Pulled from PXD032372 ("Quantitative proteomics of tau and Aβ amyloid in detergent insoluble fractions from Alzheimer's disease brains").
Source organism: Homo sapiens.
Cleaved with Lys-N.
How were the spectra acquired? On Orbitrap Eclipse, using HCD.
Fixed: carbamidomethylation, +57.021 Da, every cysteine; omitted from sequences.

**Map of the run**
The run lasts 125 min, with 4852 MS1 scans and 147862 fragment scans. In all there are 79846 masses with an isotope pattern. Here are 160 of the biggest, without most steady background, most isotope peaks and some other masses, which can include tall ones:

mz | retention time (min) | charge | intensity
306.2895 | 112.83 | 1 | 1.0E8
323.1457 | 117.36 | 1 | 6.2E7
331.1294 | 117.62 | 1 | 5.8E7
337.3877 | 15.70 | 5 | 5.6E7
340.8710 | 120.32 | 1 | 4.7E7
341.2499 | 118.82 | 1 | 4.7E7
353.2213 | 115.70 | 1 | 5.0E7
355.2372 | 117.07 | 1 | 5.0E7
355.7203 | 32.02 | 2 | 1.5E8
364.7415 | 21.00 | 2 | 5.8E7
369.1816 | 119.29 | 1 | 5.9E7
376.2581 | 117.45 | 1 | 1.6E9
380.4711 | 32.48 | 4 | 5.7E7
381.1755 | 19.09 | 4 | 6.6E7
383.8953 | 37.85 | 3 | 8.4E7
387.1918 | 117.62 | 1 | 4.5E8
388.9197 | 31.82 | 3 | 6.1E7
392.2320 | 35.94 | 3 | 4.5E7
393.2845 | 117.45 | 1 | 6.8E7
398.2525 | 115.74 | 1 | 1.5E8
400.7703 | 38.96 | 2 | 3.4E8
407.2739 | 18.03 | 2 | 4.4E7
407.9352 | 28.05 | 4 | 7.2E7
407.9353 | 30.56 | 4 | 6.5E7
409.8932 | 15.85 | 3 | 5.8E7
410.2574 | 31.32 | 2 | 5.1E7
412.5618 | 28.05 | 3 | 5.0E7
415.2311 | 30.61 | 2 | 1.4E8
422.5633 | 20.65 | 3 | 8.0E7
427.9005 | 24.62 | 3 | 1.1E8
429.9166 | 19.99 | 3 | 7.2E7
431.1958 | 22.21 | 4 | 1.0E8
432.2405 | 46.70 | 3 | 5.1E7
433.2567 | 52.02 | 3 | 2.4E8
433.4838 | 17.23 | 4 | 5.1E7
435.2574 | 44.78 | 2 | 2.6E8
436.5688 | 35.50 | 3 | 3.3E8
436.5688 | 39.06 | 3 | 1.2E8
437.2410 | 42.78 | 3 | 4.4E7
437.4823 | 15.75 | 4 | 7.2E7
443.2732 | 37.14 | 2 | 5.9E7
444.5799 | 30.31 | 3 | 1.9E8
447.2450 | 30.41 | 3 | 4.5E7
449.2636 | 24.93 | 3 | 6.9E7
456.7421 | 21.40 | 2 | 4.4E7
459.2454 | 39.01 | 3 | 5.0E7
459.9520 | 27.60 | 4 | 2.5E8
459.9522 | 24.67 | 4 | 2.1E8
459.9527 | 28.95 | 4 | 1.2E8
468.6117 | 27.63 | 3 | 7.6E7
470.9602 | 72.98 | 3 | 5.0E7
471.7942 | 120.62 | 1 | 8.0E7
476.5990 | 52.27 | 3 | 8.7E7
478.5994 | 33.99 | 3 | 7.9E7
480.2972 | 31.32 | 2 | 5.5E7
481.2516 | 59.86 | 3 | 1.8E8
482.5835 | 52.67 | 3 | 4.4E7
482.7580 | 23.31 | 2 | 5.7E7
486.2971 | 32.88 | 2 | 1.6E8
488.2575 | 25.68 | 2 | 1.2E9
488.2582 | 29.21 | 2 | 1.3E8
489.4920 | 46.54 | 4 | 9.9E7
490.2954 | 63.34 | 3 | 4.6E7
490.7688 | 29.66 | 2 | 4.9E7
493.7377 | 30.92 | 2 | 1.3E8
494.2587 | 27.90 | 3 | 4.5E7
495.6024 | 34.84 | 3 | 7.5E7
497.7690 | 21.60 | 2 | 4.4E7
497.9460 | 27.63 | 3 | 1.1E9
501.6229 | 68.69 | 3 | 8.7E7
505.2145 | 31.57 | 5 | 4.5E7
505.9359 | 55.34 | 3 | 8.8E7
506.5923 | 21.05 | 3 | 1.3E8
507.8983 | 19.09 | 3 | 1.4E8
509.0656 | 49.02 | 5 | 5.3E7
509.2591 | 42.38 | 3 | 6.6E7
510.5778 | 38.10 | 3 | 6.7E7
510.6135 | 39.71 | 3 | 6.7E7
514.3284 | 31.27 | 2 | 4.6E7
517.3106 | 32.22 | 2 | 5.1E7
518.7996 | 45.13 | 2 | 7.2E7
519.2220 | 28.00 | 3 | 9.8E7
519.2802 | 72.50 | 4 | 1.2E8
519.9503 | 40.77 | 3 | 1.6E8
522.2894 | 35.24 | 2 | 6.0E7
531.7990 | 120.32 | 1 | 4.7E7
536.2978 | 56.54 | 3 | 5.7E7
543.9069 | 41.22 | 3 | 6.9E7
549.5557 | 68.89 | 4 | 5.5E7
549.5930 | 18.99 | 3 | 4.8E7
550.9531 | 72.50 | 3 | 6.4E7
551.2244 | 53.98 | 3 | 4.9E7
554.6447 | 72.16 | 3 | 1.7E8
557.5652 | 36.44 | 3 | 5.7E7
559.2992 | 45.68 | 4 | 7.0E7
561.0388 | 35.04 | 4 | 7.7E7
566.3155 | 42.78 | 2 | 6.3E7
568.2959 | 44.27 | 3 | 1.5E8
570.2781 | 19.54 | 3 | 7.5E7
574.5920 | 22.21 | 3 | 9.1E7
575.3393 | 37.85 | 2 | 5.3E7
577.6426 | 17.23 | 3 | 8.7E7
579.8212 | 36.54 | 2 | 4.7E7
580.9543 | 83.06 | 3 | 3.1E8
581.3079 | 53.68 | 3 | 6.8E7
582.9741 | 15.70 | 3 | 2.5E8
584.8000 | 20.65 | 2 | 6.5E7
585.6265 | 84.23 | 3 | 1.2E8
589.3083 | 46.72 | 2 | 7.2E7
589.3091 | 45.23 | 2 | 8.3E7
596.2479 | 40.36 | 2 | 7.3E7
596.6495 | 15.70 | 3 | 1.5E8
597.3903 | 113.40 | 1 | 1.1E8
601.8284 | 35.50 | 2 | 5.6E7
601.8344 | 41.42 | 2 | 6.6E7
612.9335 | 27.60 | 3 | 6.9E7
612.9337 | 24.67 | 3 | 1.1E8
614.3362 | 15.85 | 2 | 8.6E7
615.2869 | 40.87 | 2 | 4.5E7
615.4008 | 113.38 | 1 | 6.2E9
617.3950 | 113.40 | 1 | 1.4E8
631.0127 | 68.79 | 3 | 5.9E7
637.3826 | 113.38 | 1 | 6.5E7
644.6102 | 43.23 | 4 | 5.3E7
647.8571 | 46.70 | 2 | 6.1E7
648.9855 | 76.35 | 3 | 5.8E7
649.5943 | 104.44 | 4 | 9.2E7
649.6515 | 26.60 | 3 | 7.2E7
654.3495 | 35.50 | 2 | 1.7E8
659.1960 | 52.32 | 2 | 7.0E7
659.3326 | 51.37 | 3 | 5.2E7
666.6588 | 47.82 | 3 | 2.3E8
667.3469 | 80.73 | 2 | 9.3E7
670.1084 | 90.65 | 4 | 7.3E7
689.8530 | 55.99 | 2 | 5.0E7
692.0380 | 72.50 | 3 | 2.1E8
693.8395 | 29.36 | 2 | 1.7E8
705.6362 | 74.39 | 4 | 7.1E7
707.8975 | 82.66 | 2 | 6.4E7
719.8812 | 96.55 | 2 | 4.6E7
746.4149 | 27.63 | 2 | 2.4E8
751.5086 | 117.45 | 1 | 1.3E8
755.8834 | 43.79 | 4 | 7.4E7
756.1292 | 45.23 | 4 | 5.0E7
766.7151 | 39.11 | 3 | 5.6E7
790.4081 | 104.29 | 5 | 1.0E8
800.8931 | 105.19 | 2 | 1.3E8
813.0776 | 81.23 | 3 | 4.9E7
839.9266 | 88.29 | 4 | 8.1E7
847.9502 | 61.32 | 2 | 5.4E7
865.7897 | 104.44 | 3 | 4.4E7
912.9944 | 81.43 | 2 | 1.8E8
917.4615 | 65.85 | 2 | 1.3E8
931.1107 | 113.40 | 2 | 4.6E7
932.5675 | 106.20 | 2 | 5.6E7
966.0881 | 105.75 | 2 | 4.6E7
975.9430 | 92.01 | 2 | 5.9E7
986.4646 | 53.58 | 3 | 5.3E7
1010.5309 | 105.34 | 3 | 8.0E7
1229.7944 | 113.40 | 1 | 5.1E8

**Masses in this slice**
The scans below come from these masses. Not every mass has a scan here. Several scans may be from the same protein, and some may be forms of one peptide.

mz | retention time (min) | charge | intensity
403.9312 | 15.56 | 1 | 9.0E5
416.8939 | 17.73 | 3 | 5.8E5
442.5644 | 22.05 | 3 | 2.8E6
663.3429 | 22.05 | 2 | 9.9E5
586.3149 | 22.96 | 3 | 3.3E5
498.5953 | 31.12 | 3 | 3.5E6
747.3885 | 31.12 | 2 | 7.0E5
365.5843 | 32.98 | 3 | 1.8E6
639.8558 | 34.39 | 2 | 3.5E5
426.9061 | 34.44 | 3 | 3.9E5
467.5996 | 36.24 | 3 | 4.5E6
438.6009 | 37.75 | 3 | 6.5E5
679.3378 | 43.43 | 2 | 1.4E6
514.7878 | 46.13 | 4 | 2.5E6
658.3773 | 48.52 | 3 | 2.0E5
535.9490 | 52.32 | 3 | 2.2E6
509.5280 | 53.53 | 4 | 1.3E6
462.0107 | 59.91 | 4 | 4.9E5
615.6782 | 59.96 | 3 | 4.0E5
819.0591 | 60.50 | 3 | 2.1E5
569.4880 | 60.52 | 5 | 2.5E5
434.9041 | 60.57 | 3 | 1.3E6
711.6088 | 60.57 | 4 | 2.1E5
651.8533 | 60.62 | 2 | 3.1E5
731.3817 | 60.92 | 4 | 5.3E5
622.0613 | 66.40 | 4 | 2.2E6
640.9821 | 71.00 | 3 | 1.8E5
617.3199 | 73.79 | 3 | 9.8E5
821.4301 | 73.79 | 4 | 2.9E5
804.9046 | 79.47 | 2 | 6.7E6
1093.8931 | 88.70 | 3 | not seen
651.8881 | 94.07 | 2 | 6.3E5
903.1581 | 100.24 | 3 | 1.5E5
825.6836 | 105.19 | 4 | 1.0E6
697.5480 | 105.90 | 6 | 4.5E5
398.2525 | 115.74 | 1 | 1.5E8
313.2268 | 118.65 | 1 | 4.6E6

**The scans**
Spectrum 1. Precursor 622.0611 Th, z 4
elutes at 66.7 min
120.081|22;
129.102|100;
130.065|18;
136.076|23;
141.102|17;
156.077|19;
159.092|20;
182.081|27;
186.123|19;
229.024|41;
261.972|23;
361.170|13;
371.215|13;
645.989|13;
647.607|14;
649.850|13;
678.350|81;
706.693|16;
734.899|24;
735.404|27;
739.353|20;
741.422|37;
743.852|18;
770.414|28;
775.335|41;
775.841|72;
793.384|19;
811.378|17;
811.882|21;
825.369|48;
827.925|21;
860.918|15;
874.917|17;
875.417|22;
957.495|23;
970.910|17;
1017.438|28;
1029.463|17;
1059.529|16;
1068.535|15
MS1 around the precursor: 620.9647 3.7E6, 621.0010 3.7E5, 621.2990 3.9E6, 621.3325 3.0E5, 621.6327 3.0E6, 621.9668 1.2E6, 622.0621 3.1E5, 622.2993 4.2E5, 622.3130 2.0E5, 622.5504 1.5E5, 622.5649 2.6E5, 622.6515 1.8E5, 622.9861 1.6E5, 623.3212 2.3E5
Proposed sequence: KICDQWDALGSLTHSRREALE
Reliability: 90%
Protein: Alpha-actinin-4 (ACTN4, O43707)
Assignments: 678.350 (y12^2), 770.414 (y14^2), 1017.438 (b8), 735.404 (y13^2 iso1), 734.899 (y13^2), 827.925 (y15^2), 159.092 (W immonium), 1068.535 (b18-18^2), 649.850 (y11^2)

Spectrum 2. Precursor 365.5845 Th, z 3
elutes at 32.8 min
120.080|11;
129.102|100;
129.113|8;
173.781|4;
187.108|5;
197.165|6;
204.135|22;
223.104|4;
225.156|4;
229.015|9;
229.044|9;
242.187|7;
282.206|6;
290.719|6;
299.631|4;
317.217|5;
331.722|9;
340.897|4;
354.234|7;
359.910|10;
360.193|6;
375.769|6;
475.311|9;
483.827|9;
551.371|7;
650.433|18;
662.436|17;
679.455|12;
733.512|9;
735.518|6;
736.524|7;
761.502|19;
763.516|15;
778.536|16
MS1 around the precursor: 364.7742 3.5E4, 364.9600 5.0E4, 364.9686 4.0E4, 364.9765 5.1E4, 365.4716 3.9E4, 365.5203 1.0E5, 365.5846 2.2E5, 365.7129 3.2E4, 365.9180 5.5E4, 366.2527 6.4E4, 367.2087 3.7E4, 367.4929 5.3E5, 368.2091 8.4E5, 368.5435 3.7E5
Proposed sequence: KLRPIAVIKG
Reliability: 99%
Protein: RNA-splicing ligase RtcB homolog (RTCB, Q9Y3I0)
Assignments: 204.135 (y2), 761.502 (b7-17), 662.436 (b6-17), 778.536 (b7), 679.455 (b6), 359.910 (precursor-17^3), 483.827 (y9^2), 331.722 (b6-17^2), 475.311 (y9-17^2), 129.113 (R immonium), 242.187 (b2), 187.108 (y2-17), 317.217 (y3), 225.156 (b2-17)

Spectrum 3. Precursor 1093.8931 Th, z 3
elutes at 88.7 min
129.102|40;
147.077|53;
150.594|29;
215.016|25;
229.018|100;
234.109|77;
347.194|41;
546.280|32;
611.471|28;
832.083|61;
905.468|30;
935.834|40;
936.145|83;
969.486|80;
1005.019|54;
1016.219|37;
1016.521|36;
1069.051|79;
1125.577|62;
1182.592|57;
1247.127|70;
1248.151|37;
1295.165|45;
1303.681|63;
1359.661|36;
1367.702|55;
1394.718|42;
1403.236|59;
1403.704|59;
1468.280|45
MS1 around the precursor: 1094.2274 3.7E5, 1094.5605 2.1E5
Proposed sequence: KAVQAQGGESQQEAQRLQAQLNELQAQLSQ
Reliability: 90%
Protein: Nuclear mitotic apparatus protein 1 (NUMA1, Q14980)
Assignments: 969.486 (b18^2), 1069.051 (b20^2), 234.109 (y2), 1247.127 (b23^2), 1303.681 (b24^2), 1125.577 (b21^2), 1403.236 (b26^2), 1182.592 (b22^2), 1367.702 (b25^2), 1005.019 (b19^2), 147.077 (y1), 1295.165 (b24-17^2), 1394.718 (b26-17^2), 347.194 (y3), 546.280 (y5), 905.468 (b17^2)

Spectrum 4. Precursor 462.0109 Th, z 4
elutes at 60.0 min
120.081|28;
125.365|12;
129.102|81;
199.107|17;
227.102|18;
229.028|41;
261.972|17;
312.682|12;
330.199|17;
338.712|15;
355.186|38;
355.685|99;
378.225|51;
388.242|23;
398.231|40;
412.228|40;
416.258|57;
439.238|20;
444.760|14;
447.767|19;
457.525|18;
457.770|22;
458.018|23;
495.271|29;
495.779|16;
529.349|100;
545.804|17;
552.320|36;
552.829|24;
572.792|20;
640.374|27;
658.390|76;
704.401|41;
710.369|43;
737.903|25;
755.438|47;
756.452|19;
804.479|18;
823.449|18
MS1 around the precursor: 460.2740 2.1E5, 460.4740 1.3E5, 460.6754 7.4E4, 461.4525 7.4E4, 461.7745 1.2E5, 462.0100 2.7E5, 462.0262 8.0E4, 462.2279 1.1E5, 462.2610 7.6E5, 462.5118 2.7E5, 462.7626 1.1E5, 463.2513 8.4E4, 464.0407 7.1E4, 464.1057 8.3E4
Proposed sequence: KGKGFSVVADTPELQRI
Reliability: 90%
Protein: LIM and SH3 domain protein 1 (LASP1, Q14847)
Assignments: 529.349 (y4), 658.390 (y5), 416.258 (y3), 378.225 (y6^2), 755.438 (y6), 704.401 (b7), 495.271 (b10^2), 120.081 (F immonium), 640.374 (y5-18), 737.903 (y13^2), 545.804 (b11^2)

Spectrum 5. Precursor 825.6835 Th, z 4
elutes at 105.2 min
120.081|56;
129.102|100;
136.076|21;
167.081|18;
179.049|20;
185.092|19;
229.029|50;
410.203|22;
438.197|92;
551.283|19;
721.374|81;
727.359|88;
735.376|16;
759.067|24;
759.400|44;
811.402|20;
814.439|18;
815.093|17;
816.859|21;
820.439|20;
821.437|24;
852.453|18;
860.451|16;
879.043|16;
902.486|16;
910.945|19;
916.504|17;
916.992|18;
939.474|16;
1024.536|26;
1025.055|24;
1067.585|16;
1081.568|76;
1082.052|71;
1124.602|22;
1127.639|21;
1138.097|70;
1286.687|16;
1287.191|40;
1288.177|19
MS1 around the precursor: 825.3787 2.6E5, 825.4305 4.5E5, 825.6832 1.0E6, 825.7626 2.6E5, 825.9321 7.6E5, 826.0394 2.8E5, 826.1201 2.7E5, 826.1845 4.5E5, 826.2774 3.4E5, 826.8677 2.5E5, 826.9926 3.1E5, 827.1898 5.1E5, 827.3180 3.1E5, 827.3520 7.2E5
Proposed sequence: KQGEGVPDLVHVMRTLASENIPSLPPGGELAS via the M+1 peak
Reliability: 60%
Protein: Protein phosphatase 1A (PPM1A, P35813), if the peptide is right
Assignments: 438.197 (int. PPGGE), 727.359 (y8), 721.374 (b20^3), 1081.568 (b20^2), 1138.097 (b21^2), 120.081 (b2-18^2), 759.400 (y22^3), 1287.191 (b24^2 iso1), 1024.536 (y11), 759.067 (b21^3), 820.439 (b23^3), 811.402 (b8), 185.092 (int. PS), 551.283 (int. PPGGEL), 167.081 (int. PS-18), 916.504 (b17^2), 1286.687 (b24^2)

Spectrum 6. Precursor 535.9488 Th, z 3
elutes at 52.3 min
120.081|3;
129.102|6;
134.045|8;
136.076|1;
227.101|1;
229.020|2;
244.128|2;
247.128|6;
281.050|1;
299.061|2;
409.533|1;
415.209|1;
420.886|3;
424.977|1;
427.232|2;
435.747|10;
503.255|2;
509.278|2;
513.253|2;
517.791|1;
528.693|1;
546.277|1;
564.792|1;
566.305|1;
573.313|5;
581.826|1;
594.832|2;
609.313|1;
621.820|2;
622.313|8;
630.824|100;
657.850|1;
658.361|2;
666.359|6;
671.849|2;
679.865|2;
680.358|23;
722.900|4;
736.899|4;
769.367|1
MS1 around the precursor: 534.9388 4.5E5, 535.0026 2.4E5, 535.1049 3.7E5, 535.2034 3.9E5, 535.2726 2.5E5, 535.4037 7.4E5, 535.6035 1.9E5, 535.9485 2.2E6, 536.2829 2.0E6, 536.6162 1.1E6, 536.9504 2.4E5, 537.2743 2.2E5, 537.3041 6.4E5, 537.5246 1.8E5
Proposed sequence: KSRRNLDFQDVLD
Reliability: 99%
Protein: RNA-splicing ligase RtcB homolog (RTCB, Q9Y3I0)
Assignments: 630.824 (b10^2), 680.358 (b11^2), 435.747 (b7^2), 134.045 (y1), 622.313 (b10-17^2), 247.128 (y2), 573.313 (b9^2), 736.899 (b12^2), 120.081 (F immonium), 509.278 (b8^2), 671.849 (b11-17^2), 621.820 (b10-18^2), 427.232 (b7-17^2), 564.792 (b9-17^2)

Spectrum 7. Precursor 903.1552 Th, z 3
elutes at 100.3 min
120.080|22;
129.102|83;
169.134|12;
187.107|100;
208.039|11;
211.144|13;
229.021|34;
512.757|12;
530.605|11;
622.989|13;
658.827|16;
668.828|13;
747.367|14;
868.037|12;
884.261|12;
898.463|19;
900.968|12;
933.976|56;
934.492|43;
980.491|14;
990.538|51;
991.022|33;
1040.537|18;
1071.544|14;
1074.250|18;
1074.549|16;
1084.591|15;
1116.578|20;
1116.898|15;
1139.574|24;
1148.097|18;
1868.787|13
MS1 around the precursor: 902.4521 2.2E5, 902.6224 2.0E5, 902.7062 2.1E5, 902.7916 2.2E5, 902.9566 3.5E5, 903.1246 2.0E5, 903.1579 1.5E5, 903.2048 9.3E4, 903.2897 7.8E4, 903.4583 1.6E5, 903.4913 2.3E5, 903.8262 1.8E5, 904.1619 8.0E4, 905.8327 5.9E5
Proposed sequence: KEQALSTLQLEHTSTQALVSELLPA
Reliability: 60%
Protein: Nuclear mitotic apparatus protein 1 (NUMA1, Q14980), if the peptide is right
Assignments: 187.107 (y2), 933.976 (b17^2), 990.538 (b18^2), 1139.574 (b21-17^2), 898.463 (b16^2), 1148.097 (b21^2), 1074.549 (b20-18^2)

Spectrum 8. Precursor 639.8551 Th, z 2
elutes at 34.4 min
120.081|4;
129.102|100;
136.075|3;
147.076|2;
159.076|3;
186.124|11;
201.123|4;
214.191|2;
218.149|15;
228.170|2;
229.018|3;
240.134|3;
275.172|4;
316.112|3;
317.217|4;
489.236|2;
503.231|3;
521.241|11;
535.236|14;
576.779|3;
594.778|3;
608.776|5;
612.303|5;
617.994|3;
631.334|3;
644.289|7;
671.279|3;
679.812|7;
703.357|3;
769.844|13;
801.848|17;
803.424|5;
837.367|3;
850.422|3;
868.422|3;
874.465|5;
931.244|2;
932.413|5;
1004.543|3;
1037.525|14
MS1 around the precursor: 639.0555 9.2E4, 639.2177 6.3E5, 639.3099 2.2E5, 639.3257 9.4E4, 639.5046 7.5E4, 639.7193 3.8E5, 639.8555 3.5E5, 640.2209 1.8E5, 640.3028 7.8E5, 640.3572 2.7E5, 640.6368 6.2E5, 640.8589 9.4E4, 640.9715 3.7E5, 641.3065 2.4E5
Proposed sequence: KIYAGTGALEGKA
Reliability: 90%
Protein: Synaptojanin-1 (SYNJ1, O43426)
Assignments: 218.149 (y2), 1037.525 (y11), 874.465 (y10), 803.424 (y9), 275.172 (y3), 201.123 (y2-17), 631.334 (precursor-17^2), 136.075 (Y immonium), 1004.543 (b10), 214.191 (a2)

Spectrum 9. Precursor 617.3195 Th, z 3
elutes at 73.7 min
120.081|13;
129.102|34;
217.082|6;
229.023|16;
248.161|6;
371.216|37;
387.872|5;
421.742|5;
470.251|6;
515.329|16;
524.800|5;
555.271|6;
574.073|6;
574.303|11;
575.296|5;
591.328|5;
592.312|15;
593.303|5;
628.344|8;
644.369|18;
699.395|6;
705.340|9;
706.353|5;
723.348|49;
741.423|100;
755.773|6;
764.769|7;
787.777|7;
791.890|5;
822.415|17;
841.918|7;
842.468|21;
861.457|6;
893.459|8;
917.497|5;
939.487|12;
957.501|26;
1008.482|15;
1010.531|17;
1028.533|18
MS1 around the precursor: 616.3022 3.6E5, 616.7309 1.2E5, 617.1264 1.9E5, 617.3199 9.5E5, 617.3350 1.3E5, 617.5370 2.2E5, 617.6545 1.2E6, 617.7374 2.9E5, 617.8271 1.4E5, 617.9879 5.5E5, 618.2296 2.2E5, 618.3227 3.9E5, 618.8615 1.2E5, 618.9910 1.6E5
Proposed sequence: KQSFTMVADTPENLRL
Reliability: 99%
Protein: LIM and SH3 domain protein 1 (LASP1, Q14847)
Assignments: 741.423 (y6), 723.348 (b6), 371.216 (y6^2), 957.501 (y8), 842.468 (y7), 1028.533 (y9), 644.369 (y5), 822.415 (b7), 1010.531 (y9-18), 515.329 (y4), 592.312 (b5), 1008.482 (b9), 120.081 (b2-18^2), 939.487 (y8-18), 574.303 (b5-18), 705.340 (b6-18), 893.459 (b8), 217.082 (int. DT), 555.271 (b10^2), 470.251 (y8-18^2), 421.742 (y7^2)

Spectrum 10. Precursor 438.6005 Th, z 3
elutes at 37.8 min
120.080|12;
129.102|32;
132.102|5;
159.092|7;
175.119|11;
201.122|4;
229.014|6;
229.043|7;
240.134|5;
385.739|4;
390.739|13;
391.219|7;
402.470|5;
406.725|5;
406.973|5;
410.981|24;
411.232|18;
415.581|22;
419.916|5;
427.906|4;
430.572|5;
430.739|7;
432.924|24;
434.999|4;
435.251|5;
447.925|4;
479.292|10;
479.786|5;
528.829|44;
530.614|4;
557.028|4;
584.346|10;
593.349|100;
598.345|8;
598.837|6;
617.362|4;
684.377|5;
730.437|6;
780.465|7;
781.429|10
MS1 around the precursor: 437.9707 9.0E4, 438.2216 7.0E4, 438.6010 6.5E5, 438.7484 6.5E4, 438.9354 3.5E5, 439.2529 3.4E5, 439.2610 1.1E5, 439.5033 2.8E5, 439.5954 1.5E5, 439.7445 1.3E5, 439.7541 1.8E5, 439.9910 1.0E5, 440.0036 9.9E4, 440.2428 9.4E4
Proposed sequence: KEVARLETLVR
Reliability: 99%
Protein: Nuclear mitotic apparatus protein 1 (NUMA1, Q14980)
Assignments: 593.349 (y10^2), 528.829 (y9^2), 432.924 (precursor-17^3), 411.232 (b4-17), 175.119 (y1), 584.346 (b5), 479.292 (y8^2), 730.437 (y6), 240.134 (b2-18), 617.362 (y5)

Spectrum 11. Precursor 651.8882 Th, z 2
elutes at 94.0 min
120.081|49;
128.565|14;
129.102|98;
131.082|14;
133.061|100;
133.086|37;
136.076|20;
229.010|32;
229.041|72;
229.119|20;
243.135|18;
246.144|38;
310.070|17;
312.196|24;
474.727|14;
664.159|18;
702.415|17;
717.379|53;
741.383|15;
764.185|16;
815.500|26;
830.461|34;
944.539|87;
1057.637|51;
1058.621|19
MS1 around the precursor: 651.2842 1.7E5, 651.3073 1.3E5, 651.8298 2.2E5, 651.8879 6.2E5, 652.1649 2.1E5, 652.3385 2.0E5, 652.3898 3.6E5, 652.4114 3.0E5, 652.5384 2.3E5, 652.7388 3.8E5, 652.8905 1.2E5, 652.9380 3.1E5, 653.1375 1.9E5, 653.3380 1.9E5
Proposed sequence: KVPITYLELLN
Reliability: 99%
Protein: Endophilin-B1 (SH3GLB1, Q9Y371)
Assignments: 133.061 (y1), 944.539 (b8), 717.379 (int. PITYLE), 1057.637 (b9), 246.144 (y2), 815.500 (b7), 136.076 (Y immonium), 229.119 (y2-17), 702.415 (b6)

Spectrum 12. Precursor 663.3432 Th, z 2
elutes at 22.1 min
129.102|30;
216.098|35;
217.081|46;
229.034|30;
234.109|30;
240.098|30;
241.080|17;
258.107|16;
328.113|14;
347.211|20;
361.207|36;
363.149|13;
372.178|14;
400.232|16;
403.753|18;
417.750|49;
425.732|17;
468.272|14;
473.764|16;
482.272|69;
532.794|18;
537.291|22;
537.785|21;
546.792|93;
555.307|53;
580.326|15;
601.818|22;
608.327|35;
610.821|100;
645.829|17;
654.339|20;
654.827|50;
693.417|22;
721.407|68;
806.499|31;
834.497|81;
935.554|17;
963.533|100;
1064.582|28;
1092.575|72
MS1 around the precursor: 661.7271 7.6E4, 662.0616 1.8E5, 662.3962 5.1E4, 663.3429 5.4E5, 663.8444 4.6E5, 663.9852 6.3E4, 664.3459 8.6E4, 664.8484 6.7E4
Proposed sequence: KRDHALLEEQS
Reliability: 99%
Protein: Alpha-actinin-4 (ACTN4, O43707)
Assignments: 610.821 (b10^2), 963.533 (b8), 546.792 (b9^2), 834.497 (b7), 1092.575 (b9), 482.272 (b8^2), 721.407 (b6), 654.827 (precursor-17^2), 417.750 (b7^2), 217.081 (y2-17), 361.207 (b6^2), 608.327 (b5), 216.098 (y2-18), 806.499 (a7), 240.098 (int. EQ-18), 234.109 (y2), 1064.582 (a9), 601.818 (b10-18^2), 693.417 (a6), 537.291 (b4), 537.785 (b9-18^2), 654.339 (precursor-18^2), 473.764 (b8-17^2), 400.232 (b3), 258.107 (int. EQ), 580.326 (a5), 372.178 (int. LEE), 363.149 (y3)

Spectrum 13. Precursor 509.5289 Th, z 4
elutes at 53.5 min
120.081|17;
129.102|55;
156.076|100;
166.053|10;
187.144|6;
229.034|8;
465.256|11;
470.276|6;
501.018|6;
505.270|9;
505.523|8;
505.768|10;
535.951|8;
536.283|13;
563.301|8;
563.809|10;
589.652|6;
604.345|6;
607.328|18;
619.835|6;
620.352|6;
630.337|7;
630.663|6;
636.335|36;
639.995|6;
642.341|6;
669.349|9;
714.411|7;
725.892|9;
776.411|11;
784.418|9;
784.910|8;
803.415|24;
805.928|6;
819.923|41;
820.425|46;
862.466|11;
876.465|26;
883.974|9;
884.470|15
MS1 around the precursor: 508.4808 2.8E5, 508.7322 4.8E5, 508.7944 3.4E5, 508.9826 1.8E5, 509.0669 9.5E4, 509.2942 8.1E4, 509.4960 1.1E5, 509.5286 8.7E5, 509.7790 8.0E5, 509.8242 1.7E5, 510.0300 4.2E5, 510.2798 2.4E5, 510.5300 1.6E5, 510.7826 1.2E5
Proposed sequence: KSTLPDADREREAILAIH
Reliability: 90%
Protein: Alpha-actinin-4 (ACTN4, O43707)
Assignments: 156.076 (y1), 636.335 (y17^3), 803.415 (y14^2), 607.328 (y16^3), 884.470 (b16^2 iso1), 536.283 (y14^3 iso1), 465.256 (y12^3), 883.974 (b16^2), 505.270 (precursor-17^4), 535.951 (y14^3), 505.523 (precursor-17^4 iso1), 642.341 (b6), 589.652 (b16^3), 604.345 (y10^2)

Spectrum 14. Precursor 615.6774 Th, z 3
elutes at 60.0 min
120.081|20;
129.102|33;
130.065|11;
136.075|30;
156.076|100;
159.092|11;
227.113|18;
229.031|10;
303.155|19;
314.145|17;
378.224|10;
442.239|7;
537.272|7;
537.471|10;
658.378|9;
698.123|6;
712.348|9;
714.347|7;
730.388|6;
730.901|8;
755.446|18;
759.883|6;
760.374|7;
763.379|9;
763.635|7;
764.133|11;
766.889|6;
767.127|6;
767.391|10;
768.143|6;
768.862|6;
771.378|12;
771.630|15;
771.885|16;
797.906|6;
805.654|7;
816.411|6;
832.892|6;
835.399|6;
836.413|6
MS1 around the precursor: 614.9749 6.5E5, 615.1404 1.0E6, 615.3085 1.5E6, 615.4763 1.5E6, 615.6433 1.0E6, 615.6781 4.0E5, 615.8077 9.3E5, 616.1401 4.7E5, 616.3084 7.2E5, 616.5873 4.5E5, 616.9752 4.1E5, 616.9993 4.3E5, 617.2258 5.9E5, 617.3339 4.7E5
The same neutral mass as scan 4, in a different charge state and at about the same time. Shared peaks include scan 4's y5, y6 and y6^2.
Proposed sequence: KGKGFSVVADTPELQRI
Reliability: 60%
Protein: LIM and SH3 domain protein 1 (LASP1, Q14847), if the peptide is right
Assignments: 120.081 (F immonium), 755.446 (y6), 378.224 (y6^2), 658.378 (y5)

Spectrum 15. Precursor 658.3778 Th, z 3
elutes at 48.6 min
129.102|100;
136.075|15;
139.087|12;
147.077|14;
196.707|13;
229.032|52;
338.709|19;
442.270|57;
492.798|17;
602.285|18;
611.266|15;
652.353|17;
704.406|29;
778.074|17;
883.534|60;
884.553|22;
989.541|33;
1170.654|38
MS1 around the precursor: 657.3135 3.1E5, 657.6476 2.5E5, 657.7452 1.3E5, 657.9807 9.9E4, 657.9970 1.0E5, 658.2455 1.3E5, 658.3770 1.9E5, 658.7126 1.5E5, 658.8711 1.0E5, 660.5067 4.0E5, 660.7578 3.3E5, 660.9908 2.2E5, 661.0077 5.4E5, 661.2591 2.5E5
Against scan 4, the neutral mass is about 128.10 Da heavier. Recurring here: scan 4's b7. Moved by the same mass, divided by the ion's charge: scan 4's y6 to 883.534 (y7 here), y6^2 to 442.270 (y7^2 here).
Proposed sequence: KGKGFSVVADTPELQRIK
Reliability: 60%
Protein: LIM and SH3 domain protein 1 (LASP1, Q14847), if the peptide is right
Assignments: 129.102 (y1-18), 883.534 (y7), 442.270 (y7^2), 1170.654 (y10), 989.541 (b10), 704.406 (b7), 492.798 (y8^2)

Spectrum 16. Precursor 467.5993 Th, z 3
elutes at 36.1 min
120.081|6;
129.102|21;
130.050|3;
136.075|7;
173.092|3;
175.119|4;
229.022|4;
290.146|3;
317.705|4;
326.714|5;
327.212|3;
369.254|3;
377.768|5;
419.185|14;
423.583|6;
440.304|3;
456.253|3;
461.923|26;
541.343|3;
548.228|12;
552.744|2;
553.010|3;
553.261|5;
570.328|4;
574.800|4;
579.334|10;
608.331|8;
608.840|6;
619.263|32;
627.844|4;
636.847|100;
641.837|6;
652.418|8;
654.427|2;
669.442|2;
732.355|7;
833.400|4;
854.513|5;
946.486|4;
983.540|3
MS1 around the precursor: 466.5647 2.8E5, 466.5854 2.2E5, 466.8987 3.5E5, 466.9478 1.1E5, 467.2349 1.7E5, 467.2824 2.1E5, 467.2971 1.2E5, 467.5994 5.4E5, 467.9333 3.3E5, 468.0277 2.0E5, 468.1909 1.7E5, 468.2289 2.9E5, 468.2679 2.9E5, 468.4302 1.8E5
Proposed sequence: KGIRLTIAEERD
Reliability: 99%
Protein: Small ribosomal subunit protein eS4, X isoform (RPS4X, P62701) (or a close relative)
Assignments: 636.847 (y11^2), 619.263 (y5), 461.923 (precursor-17^3), 419.185 (y3), 548.228 (y4), 608.331 (y10^2), 652.418 (b6-17), 732.355 (y6), 326.714 (b6-17^2), 627.844 (y11-18^2), 833.400 (y7), 946.486 (y8), 327.212 (int. GIR), 290.146 (y2), 669.442 (b6)

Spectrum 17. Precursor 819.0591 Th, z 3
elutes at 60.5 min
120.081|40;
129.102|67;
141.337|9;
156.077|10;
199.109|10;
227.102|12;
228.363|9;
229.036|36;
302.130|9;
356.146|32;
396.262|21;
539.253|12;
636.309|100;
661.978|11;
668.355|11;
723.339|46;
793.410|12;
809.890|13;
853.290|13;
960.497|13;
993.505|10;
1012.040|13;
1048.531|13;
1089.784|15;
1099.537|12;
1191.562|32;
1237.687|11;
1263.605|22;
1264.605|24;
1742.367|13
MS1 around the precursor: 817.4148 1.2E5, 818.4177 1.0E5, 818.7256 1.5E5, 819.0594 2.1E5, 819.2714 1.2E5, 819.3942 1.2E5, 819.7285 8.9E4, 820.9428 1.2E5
Proposed sequence: KAPVPSTCSSTFPEELSPPSHQA via the M+1 peak
Reliability: 90%
Protein: Nuclear mitotic apparatus protein 1 (NUMA1, Q14980)
Assignments: 636.309 (y6), 723.339 (y7), 120.081 (F immonium), 1191.562 (y11), 356.146 (int. PEE), 1264.605 (b12 iso1), 1263.605 (b12), 396.262 (b4), 809.890 (b15^2), 227.102 (int. PE), 539.253 (y5), 199.109 (int. PE-28)

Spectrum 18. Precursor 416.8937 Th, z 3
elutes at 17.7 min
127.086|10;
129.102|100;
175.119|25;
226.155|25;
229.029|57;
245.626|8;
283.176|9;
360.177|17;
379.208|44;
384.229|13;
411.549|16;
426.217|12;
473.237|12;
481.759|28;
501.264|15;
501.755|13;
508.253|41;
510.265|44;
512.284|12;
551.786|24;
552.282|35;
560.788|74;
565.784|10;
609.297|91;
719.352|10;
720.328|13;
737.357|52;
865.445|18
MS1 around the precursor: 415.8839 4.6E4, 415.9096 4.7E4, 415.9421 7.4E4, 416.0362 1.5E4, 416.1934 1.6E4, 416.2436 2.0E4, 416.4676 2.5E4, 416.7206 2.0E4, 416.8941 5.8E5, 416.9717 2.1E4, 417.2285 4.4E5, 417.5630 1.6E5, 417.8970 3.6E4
Proposed sequence: KTGPKQTEGFR
Reliability: 99%
Protein: Arf-GAP with dual PH domain-containing protein 1 (ADAP1, O75689)
Assignments: 609.297 (y5), 560.788 (y10^2), 737.357 (y6), 379.208 (y3), 510.265 (y9^2), 508.253 (y4), 552.282 (y10-17^2), 481.759 (y8^2), 226.155 (int. PK), 175.119 (y1), 551.786 (y10-18^2), 865.445 (y7), 360.177 (y6-18^2), 501.264 (y9-18^2), 720.328 (y6-17), 384.229 (b4), 501.755 (y9-17^2), 473.237 (y8-17^2), 719.352 (y6-18), 283.176 (int. GPK), 245.626 (y4-18^2)

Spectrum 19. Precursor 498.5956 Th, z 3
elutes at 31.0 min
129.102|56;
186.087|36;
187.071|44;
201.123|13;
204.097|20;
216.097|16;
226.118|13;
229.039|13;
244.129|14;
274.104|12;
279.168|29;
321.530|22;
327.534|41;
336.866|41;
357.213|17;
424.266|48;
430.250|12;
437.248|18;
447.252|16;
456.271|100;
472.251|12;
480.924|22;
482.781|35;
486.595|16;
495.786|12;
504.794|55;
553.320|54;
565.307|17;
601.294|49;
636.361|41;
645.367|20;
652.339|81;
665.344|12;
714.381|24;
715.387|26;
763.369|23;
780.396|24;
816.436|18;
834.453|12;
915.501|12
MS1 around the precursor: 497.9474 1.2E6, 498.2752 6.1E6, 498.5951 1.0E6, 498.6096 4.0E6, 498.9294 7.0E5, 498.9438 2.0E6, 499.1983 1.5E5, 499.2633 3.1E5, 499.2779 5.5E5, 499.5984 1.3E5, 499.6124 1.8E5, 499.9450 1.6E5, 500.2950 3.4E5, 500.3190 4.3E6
Proposed sequence: KQQSELQSQVRY
Reliability: 99%
Protein: LIM and SH3 domain protein 1 (LASP1, Q14847)
Assignments: 652.339 (y5), 601.294 (b5), 714.381 (b6), 780.396 (y6), 763.369 (y6-17), 437.248 (y3), 565.307 (y4), 447.252 (y7^2), 472.251 (b4)

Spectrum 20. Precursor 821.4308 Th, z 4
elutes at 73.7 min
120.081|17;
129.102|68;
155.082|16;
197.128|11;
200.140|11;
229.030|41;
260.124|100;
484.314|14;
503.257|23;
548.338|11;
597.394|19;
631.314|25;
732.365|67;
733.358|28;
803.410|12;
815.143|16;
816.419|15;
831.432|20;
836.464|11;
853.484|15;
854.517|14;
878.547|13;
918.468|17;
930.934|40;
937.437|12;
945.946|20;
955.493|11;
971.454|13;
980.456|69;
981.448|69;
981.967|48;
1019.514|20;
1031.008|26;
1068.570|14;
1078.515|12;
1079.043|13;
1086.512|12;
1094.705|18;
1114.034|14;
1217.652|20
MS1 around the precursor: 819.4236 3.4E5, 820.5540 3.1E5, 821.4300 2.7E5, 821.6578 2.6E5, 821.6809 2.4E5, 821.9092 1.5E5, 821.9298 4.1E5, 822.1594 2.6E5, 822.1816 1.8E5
Proposed sequence: KLEILQQQLQVANEARDSAQTSVTQAQRE
Reliability: 90%
Protein: Nuclear mitotic apparatus protein 1 (NUMA1, Q14980)
Assignments: 732.365 (y6), 1031.008 (y19^2), 631.314 (y5), 503.257 (y4), 831.432 (y7), 1019.514 (y9), 945.946 (y17^2), 1217.652 (b22-18^2), 597.394 (b5), 918.468 (y8), 1068.570 (b19^2), 484.314 (b4), 1086.512 (y20-17^2), 937.437 (y17-17^2)

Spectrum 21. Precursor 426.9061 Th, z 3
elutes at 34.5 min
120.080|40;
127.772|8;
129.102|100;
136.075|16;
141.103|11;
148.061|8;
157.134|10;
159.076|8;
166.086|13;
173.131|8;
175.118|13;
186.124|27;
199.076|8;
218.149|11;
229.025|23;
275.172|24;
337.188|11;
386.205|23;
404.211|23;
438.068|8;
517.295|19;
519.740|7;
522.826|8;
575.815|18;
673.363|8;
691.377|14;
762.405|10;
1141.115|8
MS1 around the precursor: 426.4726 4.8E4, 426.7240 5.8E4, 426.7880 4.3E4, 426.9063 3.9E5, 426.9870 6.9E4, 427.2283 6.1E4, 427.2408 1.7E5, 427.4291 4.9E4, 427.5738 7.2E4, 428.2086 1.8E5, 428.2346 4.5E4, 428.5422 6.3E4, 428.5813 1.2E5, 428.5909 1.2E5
Proposed sequence: KIYAGTGALEGKA
Reliability: 99%
Protein: Synaptojanin-1 (SYNJ1, O43426)
Assignments: 275.172 (y3), 404.211 (y4), 386.205 (y4-18), 517.295 (y5), 575.815 (y12^2), 136.075 (Y immonium), 691.377 (b7), 337.188 (b7-18^2), 218.149 (y2), 762.405 (b8), 673.363 (b7-18)

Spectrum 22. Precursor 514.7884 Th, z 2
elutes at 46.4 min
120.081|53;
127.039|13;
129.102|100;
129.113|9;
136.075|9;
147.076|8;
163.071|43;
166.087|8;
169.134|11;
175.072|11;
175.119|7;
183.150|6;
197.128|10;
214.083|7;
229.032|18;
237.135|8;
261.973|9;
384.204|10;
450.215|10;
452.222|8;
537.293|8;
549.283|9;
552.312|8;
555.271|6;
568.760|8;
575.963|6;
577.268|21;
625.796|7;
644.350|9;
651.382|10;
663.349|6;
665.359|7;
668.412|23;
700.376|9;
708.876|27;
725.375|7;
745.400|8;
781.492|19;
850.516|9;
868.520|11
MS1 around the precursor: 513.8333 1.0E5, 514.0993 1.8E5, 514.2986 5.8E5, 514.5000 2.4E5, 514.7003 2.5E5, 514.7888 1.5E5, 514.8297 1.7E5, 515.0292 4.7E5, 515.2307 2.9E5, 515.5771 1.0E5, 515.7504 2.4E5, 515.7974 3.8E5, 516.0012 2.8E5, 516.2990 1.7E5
Proposed sequence: not identified

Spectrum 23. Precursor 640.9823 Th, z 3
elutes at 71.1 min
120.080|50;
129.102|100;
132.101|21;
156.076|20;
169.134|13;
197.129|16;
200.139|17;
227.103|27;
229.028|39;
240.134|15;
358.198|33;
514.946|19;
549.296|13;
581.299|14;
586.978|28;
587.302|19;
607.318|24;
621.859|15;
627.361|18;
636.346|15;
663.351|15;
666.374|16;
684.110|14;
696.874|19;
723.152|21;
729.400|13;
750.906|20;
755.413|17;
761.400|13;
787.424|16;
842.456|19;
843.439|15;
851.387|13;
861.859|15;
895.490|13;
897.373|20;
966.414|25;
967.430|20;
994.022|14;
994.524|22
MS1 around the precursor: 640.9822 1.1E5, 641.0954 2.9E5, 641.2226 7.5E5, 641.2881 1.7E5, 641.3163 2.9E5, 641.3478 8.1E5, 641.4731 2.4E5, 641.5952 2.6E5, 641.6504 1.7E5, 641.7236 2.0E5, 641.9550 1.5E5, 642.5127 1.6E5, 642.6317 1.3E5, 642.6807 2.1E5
Proposed sequence: KAGTQIENIDEDFRDGL
Reliability: 90%
Protein: Alpha-actinin-4 (ACTN4, O43707)
Assignments: 120.080 (b3-18^2), 966.414 (y8), 607.318 (y5), 132.101 (y1), 200.139 (b2), 240.134 (b3-17), 851.387 (y7)

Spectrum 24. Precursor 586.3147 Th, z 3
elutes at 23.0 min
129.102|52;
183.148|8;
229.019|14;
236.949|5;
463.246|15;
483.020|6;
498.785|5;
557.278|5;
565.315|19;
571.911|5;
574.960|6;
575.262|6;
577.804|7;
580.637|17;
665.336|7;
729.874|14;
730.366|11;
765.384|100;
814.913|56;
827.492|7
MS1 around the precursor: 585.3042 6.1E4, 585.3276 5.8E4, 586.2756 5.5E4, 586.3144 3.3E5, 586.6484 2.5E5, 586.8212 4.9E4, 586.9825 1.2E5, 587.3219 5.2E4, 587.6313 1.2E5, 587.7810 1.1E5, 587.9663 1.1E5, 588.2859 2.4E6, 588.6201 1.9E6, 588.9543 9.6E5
Proposed sequence: KVAEQERTAQQLRAE
Reliability: 90%
Protein: Nuclear mitotic apparatus protein 1 (NUMA1, Q14980)
Assignments: 765.384 (y13^2), 814.913 (y14^2), 580.637 (precursor-17^3), 463.246 (b8-17^2), 729.874 (y12^2), 665.336 (y11^2)

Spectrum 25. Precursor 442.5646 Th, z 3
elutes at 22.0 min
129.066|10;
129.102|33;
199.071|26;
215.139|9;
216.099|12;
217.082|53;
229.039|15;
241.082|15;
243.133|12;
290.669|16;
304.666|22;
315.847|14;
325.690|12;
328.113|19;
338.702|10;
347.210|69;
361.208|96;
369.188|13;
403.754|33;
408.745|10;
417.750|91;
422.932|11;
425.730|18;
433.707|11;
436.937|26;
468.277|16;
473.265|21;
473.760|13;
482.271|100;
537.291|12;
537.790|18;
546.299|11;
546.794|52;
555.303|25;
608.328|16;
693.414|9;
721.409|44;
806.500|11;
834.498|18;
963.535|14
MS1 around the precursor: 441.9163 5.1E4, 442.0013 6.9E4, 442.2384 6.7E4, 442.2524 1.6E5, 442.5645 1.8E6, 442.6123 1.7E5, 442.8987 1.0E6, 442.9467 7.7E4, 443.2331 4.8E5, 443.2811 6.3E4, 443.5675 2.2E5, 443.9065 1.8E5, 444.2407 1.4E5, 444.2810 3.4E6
Same neutral mass as scan 12, at another charge and at about the same time. Recurring here: that scan's b5, b6, b6^2, b7, b7^2, b8, b8^2 and b9^2.
Proposed sequence: KRDHALLEEQS
Reliability: 99%
Protein: Alpha-actinin-4 (ACTN4, O43707)
Assignments: 482.271 (b8^2), 361.208 (b6^2), 417.750 (b7^2), 217.082 (y2-17), 546.794 (b9^2), 721.409 (b6), 304.666 (b5^2), 473.265 (b8-18^2), 537.790 (b9-18^2), 834.498 (b7), 608.328 (b5), 963.535 (b8), 473.760 (b8-17^2), 216.099 (y2-18), 537.291 (b4), 243.133 (int. LE), 806.500 (a7), 408.745 (b7-18^2), 215.139 (int. LE-28), 693.414 (a6)

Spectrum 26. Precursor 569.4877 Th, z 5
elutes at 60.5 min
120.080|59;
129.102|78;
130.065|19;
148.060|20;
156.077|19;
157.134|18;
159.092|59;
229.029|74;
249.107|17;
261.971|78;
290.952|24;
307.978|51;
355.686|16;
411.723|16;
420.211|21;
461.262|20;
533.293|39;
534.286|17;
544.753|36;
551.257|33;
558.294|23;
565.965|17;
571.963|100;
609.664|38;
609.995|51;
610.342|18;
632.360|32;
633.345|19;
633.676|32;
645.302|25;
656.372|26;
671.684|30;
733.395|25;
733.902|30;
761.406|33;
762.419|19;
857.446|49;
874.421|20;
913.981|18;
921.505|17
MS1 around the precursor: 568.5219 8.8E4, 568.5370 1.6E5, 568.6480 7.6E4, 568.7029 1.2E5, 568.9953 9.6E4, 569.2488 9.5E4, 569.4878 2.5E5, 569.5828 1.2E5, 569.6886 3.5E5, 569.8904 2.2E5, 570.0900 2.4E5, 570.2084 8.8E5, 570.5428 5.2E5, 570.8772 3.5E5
Proposed sequence: KICDQWDALGSLTHSRREALEKTE
Reliability: 90%
Protein: Alpha-actinin-4 (ACTN4, O43707)
Assignments: 571.963 (y15^3), 159.092 (W immonium), 609.995 (y16^3 iso1), 857.446 (y15^2), 609.664 (y16^3), 633.676 (y17^3 iso1), 671.684 (y18^3), 645.302 (b5), 148.060 (y1), 633.345 (y17^3), 913.981 (y16^2), 249.107 (y2)

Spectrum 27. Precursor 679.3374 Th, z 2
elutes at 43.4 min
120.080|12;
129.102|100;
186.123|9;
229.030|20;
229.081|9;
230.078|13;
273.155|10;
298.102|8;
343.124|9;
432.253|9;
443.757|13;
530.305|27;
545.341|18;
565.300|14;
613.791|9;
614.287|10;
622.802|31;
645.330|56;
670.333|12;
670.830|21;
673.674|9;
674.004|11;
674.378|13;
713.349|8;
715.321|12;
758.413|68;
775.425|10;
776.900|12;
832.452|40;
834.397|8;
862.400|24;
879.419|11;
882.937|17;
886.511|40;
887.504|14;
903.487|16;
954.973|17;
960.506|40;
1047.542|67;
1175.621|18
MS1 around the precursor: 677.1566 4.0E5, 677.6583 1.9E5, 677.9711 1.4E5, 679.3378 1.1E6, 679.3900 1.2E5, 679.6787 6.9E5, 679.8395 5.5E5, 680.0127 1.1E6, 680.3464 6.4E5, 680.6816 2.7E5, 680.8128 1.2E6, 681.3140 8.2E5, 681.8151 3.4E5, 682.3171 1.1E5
Proposed sequence: [Acetyl]-ADNEKLDNQRL
Reliability: 99%
Protein: Importin subunit alpha-3 (KPNA4, O00629)
Assignments: 758.413 (y6), 645.330 (y5), 886.511 (y7), 530.305 (y4), 670.830 (precursor-17^2), 565.300 (y9^2), 443.757 (y7^2), 670.333 (precursor-18^2), 229.081 (b2), 343.124 (b3), 613.791 (b10^2), 713.349 (b6)

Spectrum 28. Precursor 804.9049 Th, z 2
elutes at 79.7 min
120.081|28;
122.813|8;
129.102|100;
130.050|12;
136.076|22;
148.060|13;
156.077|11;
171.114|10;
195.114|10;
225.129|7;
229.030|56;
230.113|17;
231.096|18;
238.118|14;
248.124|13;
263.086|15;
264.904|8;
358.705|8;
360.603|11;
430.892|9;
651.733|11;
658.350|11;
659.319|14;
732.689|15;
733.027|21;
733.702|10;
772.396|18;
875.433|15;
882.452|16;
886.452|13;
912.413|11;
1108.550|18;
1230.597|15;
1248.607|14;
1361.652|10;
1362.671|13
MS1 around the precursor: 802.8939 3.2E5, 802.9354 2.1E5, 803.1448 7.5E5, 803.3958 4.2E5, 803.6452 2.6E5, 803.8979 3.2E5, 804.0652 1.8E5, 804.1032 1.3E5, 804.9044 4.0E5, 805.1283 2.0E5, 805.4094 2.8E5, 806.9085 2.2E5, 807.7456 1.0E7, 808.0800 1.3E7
Proposed sequence: KCQLEINFNTLQT
Reliability: 90%
Protein: Alpha-actinin-4 (ACTN4, O43707) (or a close relative)
Assignments: 120.081 (F immonium), 772.396 (b6), 231.096 (y2-17), 230.113 (y2-18), 1230.597 (b10-18), 1248.607 (b10), 659.319 (b5), 248.124 (y2), 886.452 (b7)

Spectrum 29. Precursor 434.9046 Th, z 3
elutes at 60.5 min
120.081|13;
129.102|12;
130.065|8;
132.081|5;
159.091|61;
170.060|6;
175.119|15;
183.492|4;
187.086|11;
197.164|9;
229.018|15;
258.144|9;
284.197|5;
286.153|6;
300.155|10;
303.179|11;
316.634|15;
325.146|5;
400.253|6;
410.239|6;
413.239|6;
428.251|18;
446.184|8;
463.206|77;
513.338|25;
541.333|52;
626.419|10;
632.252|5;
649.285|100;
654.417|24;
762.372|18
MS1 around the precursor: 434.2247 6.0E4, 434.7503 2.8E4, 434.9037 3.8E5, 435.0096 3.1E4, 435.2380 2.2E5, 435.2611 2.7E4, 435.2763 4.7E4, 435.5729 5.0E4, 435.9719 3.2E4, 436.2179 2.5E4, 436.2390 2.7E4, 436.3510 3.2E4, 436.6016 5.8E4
Proposed sequence: KEGLLLWCQR
Reliability: 99%
Protein: Alpha-actinin-4 (ACTN4, O43707) (or a close relative)
Assignments: 649.285 (y4), 463.206 (y3), 159.091 (W immonium), 541.333 (b5), 513.338 (a5), 654.417 (b6), 762.372 (y5), 428.251 (b4), 175.119 (y1), 316.634 (y4-17^2), 303.179 (y2), 626.419 (a6), 300.155 (int. EGL), 258.144 (b2), 446.184 (y3-17), 410.239 (b4-18), 413.239 (int. EGLL), 400.253 (a4), 286.153 (y2-17), 284.197 (int. GLL), 632.252 (y4-17), 325.146 (y4^2)

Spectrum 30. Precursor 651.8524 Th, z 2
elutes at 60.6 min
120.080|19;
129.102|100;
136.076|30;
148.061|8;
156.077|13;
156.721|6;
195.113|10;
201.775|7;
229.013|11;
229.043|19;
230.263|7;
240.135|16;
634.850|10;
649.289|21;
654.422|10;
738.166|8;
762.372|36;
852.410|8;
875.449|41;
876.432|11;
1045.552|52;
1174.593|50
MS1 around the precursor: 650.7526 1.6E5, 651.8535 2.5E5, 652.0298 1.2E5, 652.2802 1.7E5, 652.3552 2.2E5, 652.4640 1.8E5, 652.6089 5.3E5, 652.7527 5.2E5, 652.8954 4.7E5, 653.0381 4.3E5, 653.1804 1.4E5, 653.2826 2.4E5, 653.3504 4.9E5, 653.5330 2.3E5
Same neutral mass as scan 29, in a different charge state and at about the same time. Recurring here: scan 29's b6, y4 and y5.
Proposed sequence: KEGLLLWCQR
Reliability: 99%
Protein: Alpha-actinin-4 (ACTN4, O43707) (or a close relative)
Assignments: 1045.552 (y8), 1174.593 (y9), 875.449 (y6), 762.372 (y5), 649.289 (y4), 240.135 (b2-18), 654.422 (b6)

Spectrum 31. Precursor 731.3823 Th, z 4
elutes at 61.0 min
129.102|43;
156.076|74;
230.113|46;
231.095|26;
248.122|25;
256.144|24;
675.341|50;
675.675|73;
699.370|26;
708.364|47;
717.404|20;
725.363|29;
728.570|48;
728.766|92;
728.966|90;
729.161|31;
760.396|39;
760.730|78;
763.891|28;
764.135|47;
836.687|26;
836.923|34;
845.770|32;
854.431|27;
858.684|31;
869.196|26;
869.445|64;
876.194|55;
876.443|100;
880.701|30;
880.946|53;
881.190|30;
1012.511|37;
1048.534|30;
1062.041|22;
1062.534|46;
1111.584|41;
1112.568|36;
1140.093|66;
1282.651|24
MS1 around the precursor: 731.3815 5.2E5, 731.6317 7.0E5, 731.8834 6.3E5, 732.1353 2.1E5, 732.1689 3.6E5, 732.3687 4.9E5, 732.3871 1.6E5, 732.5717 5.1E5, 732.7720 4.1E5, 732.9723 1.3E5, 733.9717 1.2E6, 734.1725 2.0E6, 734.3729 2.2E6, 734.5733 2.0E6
Proposed sequence: KQQSNEHLRRQFASQANVVGPWIQT
Reliability: 60%
Protein: Alpha-actinin-4 (ACTN4, O43707), if the peptide is right
Assignments: 760.730 (b20^3 iso1), 675.675 (b17^3 iso1), 1140.093 (b20^2), 675.341 (b17^3), 708.364 (b18^3), 230.113 (y2-18), 1062.534 (b18^2 iso1), 1111.584 (b19^2), 760.396 (b20^3), 1012.511 (b17^2), 231.095 (y2-17), 248.122 (y2), 1282.651 (y12-17), 1062.041 (b18^2)

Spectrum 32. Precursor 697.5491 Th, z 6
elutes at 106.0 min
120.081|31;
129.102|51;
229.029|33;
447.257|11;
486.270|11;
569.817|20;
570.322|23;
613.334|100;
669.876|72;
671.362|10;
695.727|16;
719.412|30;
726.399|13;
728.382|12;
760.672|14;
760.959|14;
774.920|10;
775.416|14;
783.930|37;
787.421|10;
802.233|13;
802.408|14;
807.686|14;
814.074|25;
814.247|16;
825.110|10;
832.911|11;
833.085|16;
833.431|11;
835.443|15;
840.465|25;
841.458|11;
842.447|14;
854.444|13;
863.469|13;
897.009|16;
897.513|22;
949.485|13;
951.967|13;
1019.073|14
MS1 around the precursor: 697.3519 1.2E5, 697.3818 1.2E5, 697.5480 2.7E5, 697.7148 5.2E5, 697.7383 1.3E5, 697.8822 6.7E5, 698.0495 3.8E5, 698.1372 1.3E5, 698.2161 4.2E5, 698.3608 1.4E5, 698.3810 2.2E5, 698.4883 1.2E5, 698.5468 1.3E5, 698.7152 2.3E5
Proposed sequence: KAGTQIENIDEDFRDGLKLMLLLEVISGERLPKPERG
Reliability: 90%
Protein: Alpha-actinin-4 (ACTN4, O43707)
Assignments: 613.334 (y11^2), 669.876 (y12^2), 783.930 (y14^2), 120.081 (b3-18^2), 719.412 (y13^2), 840.465 (y15^2), 570.322 (y10^2 iso1), 897.513 (y16^2 iso1), 569.817 (y10^2), 897.009 (y16^2), 1019.073 (y18^2), 842.447 (b8), 775.416 (y14-17^2), 951.967 (b17^2), 728.382 (b7), 486.270 (b5), 774.920 (y14-18^2)

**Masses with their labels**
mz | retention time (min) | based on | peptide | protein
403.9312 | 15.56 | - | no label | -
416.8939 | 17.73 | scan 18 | KTGPKQTEGFR | ADAP1
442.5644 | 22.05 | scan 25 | KRDHALLEEQS | ACTN4
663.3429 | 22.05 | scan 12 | KRDHALLEEQS | ACTN4
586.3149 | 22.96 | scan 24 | KVAEQERTAQQLRAE | NUMA1
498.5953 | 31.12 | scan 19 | KQQSELQSQVRY | LASP1
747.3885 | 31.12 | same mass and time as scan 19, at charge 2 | KQQSELQSQVRY | LASP1
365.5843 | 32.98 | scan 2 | KLRPIAVIKG | RTCB
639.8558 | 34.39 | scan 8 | KIYAGTGALEGKA | SYNJ1
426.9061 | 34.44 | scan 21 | KIYAGTGALEGKA | SYNJ1
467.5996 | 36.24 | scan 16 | KGIRLTIAEERD | RPS4X (or a close relative)
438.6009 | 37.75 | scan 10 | KEVARLETLVR | NUMA1
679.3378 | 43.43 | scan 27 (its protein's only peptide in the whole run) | [Acetyl]-ADNEKLDNQRL | KPNA4 (rests on one peptide)
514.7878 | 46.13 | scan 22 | no label | -
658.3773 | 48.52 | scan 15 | KGKGFSVVADTPELQRIK (uncertain) | LASP1, if the peptide is right
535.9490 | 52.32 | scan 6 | KSRRNLDFQDVLD | RTCB
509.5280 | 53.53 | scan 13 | KSTLPDADREREAILAIH | ACTN4
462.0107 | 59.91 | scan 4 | KGKGFSVVADTPELQRI | LASP1
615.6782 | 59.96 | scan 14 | KGKGFSVVADTPELQRI (uncertain) | LASP1, if the peptide is right
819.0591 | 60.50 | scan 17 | KAPVPSTCSSTFPEELSPPSHQA via the M+1 peak | NUMA1
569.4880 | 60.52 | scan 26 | KICDQWDALGSLTHSRREALEKTE | ACTN4
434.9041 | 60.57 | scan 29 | KEGLLLWCQR | ACTN4 (or a close relative)
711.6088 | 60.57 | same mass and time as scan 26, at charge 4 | KICDQWDALGSLTHSRREALEKTE | ACTN4
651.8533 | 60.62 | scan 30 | KEGLLLWCQR | ACTN4 (or a close relative)
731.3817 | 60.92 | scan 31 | KQQSNEHLRRQFASQANVVGPWIQT (uncertain) | ACTN4, if the peptide is right
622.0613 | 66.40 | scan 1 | KICDQWDALGSLTHSRREALE | ACTN4
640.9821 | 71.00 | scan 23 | KAGTQIENIDEDFRDGL | ACTN4
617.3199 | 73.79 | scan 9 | KQSFTMVADTPENLRL | LASP1
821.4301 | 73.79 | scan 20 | KLEILQQQLQVANEARDSAQTSVTQAQRE | NUMA1
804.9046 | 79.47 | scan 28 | KCQLEINFNTLQT | ACTN4 (or a close relative)
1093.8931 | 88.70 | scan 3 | KAVQAQGGESQQEAQRLQAQLNELQAQLSQ | NUMA1
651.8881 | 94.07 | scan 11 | KVPITYLELLN | SH3GLB1
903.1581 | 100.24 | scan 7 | KEQALSTLQLEHTSTQALVSELLPA (uncertain) | NUMA1, if the peptide is right
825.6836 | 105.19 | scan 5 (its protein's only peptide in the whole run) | KQGEGVPDLVHVMRTLASENIPSLPPGGELAS via the M+1 peak (uncertain) | PPM1A, if the peptide is right (rests on one peptide)
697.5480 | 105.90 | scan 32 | KAGTQIENIDEDFRDGLKLMLLLEVISGERLPKPERG | ACTN4
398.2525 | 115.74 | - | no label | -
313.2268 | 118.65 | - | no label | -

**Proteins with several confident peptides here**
- Scans 1, 12, 13, 23, 25, 26, 28, 29, 30 and 32: 8 peptides of Alpha-actinin-4 (ACTN4, O43707). These scans cover residues 66-102, 166-175, 350-362, 497-520, 574-591 and 632-642 of its 911 residues. 2 of the peptides could also come from a close relative. Scan 31 may belong here too.
- Scans 2 and 6: 2 peptides of RNA-splicing ligase RtcB homolog (RTCB, Q9Y3I0). These scans cover residues 438-450 and 496-505 of its 505 residues.
- Scans 3, 10, 17, 20 and 24: 5 peptides of Nuclear mitotic apparatus protein 1 (NUMA1, Q14980). These scans cover residues 153-175, 616-644, 914-924, 1415-1429 and 1573-1602 of its 2115 residues. Scan 7 may belong here too.
- Scans 4, 9 and 19: 3 peptides of LIM and SH3 domain protein 1 (LASP1, Q14847). These scans cover residues 59-86 and 94-110 of its 261 residues. Scans 14 and 15 may belong here too.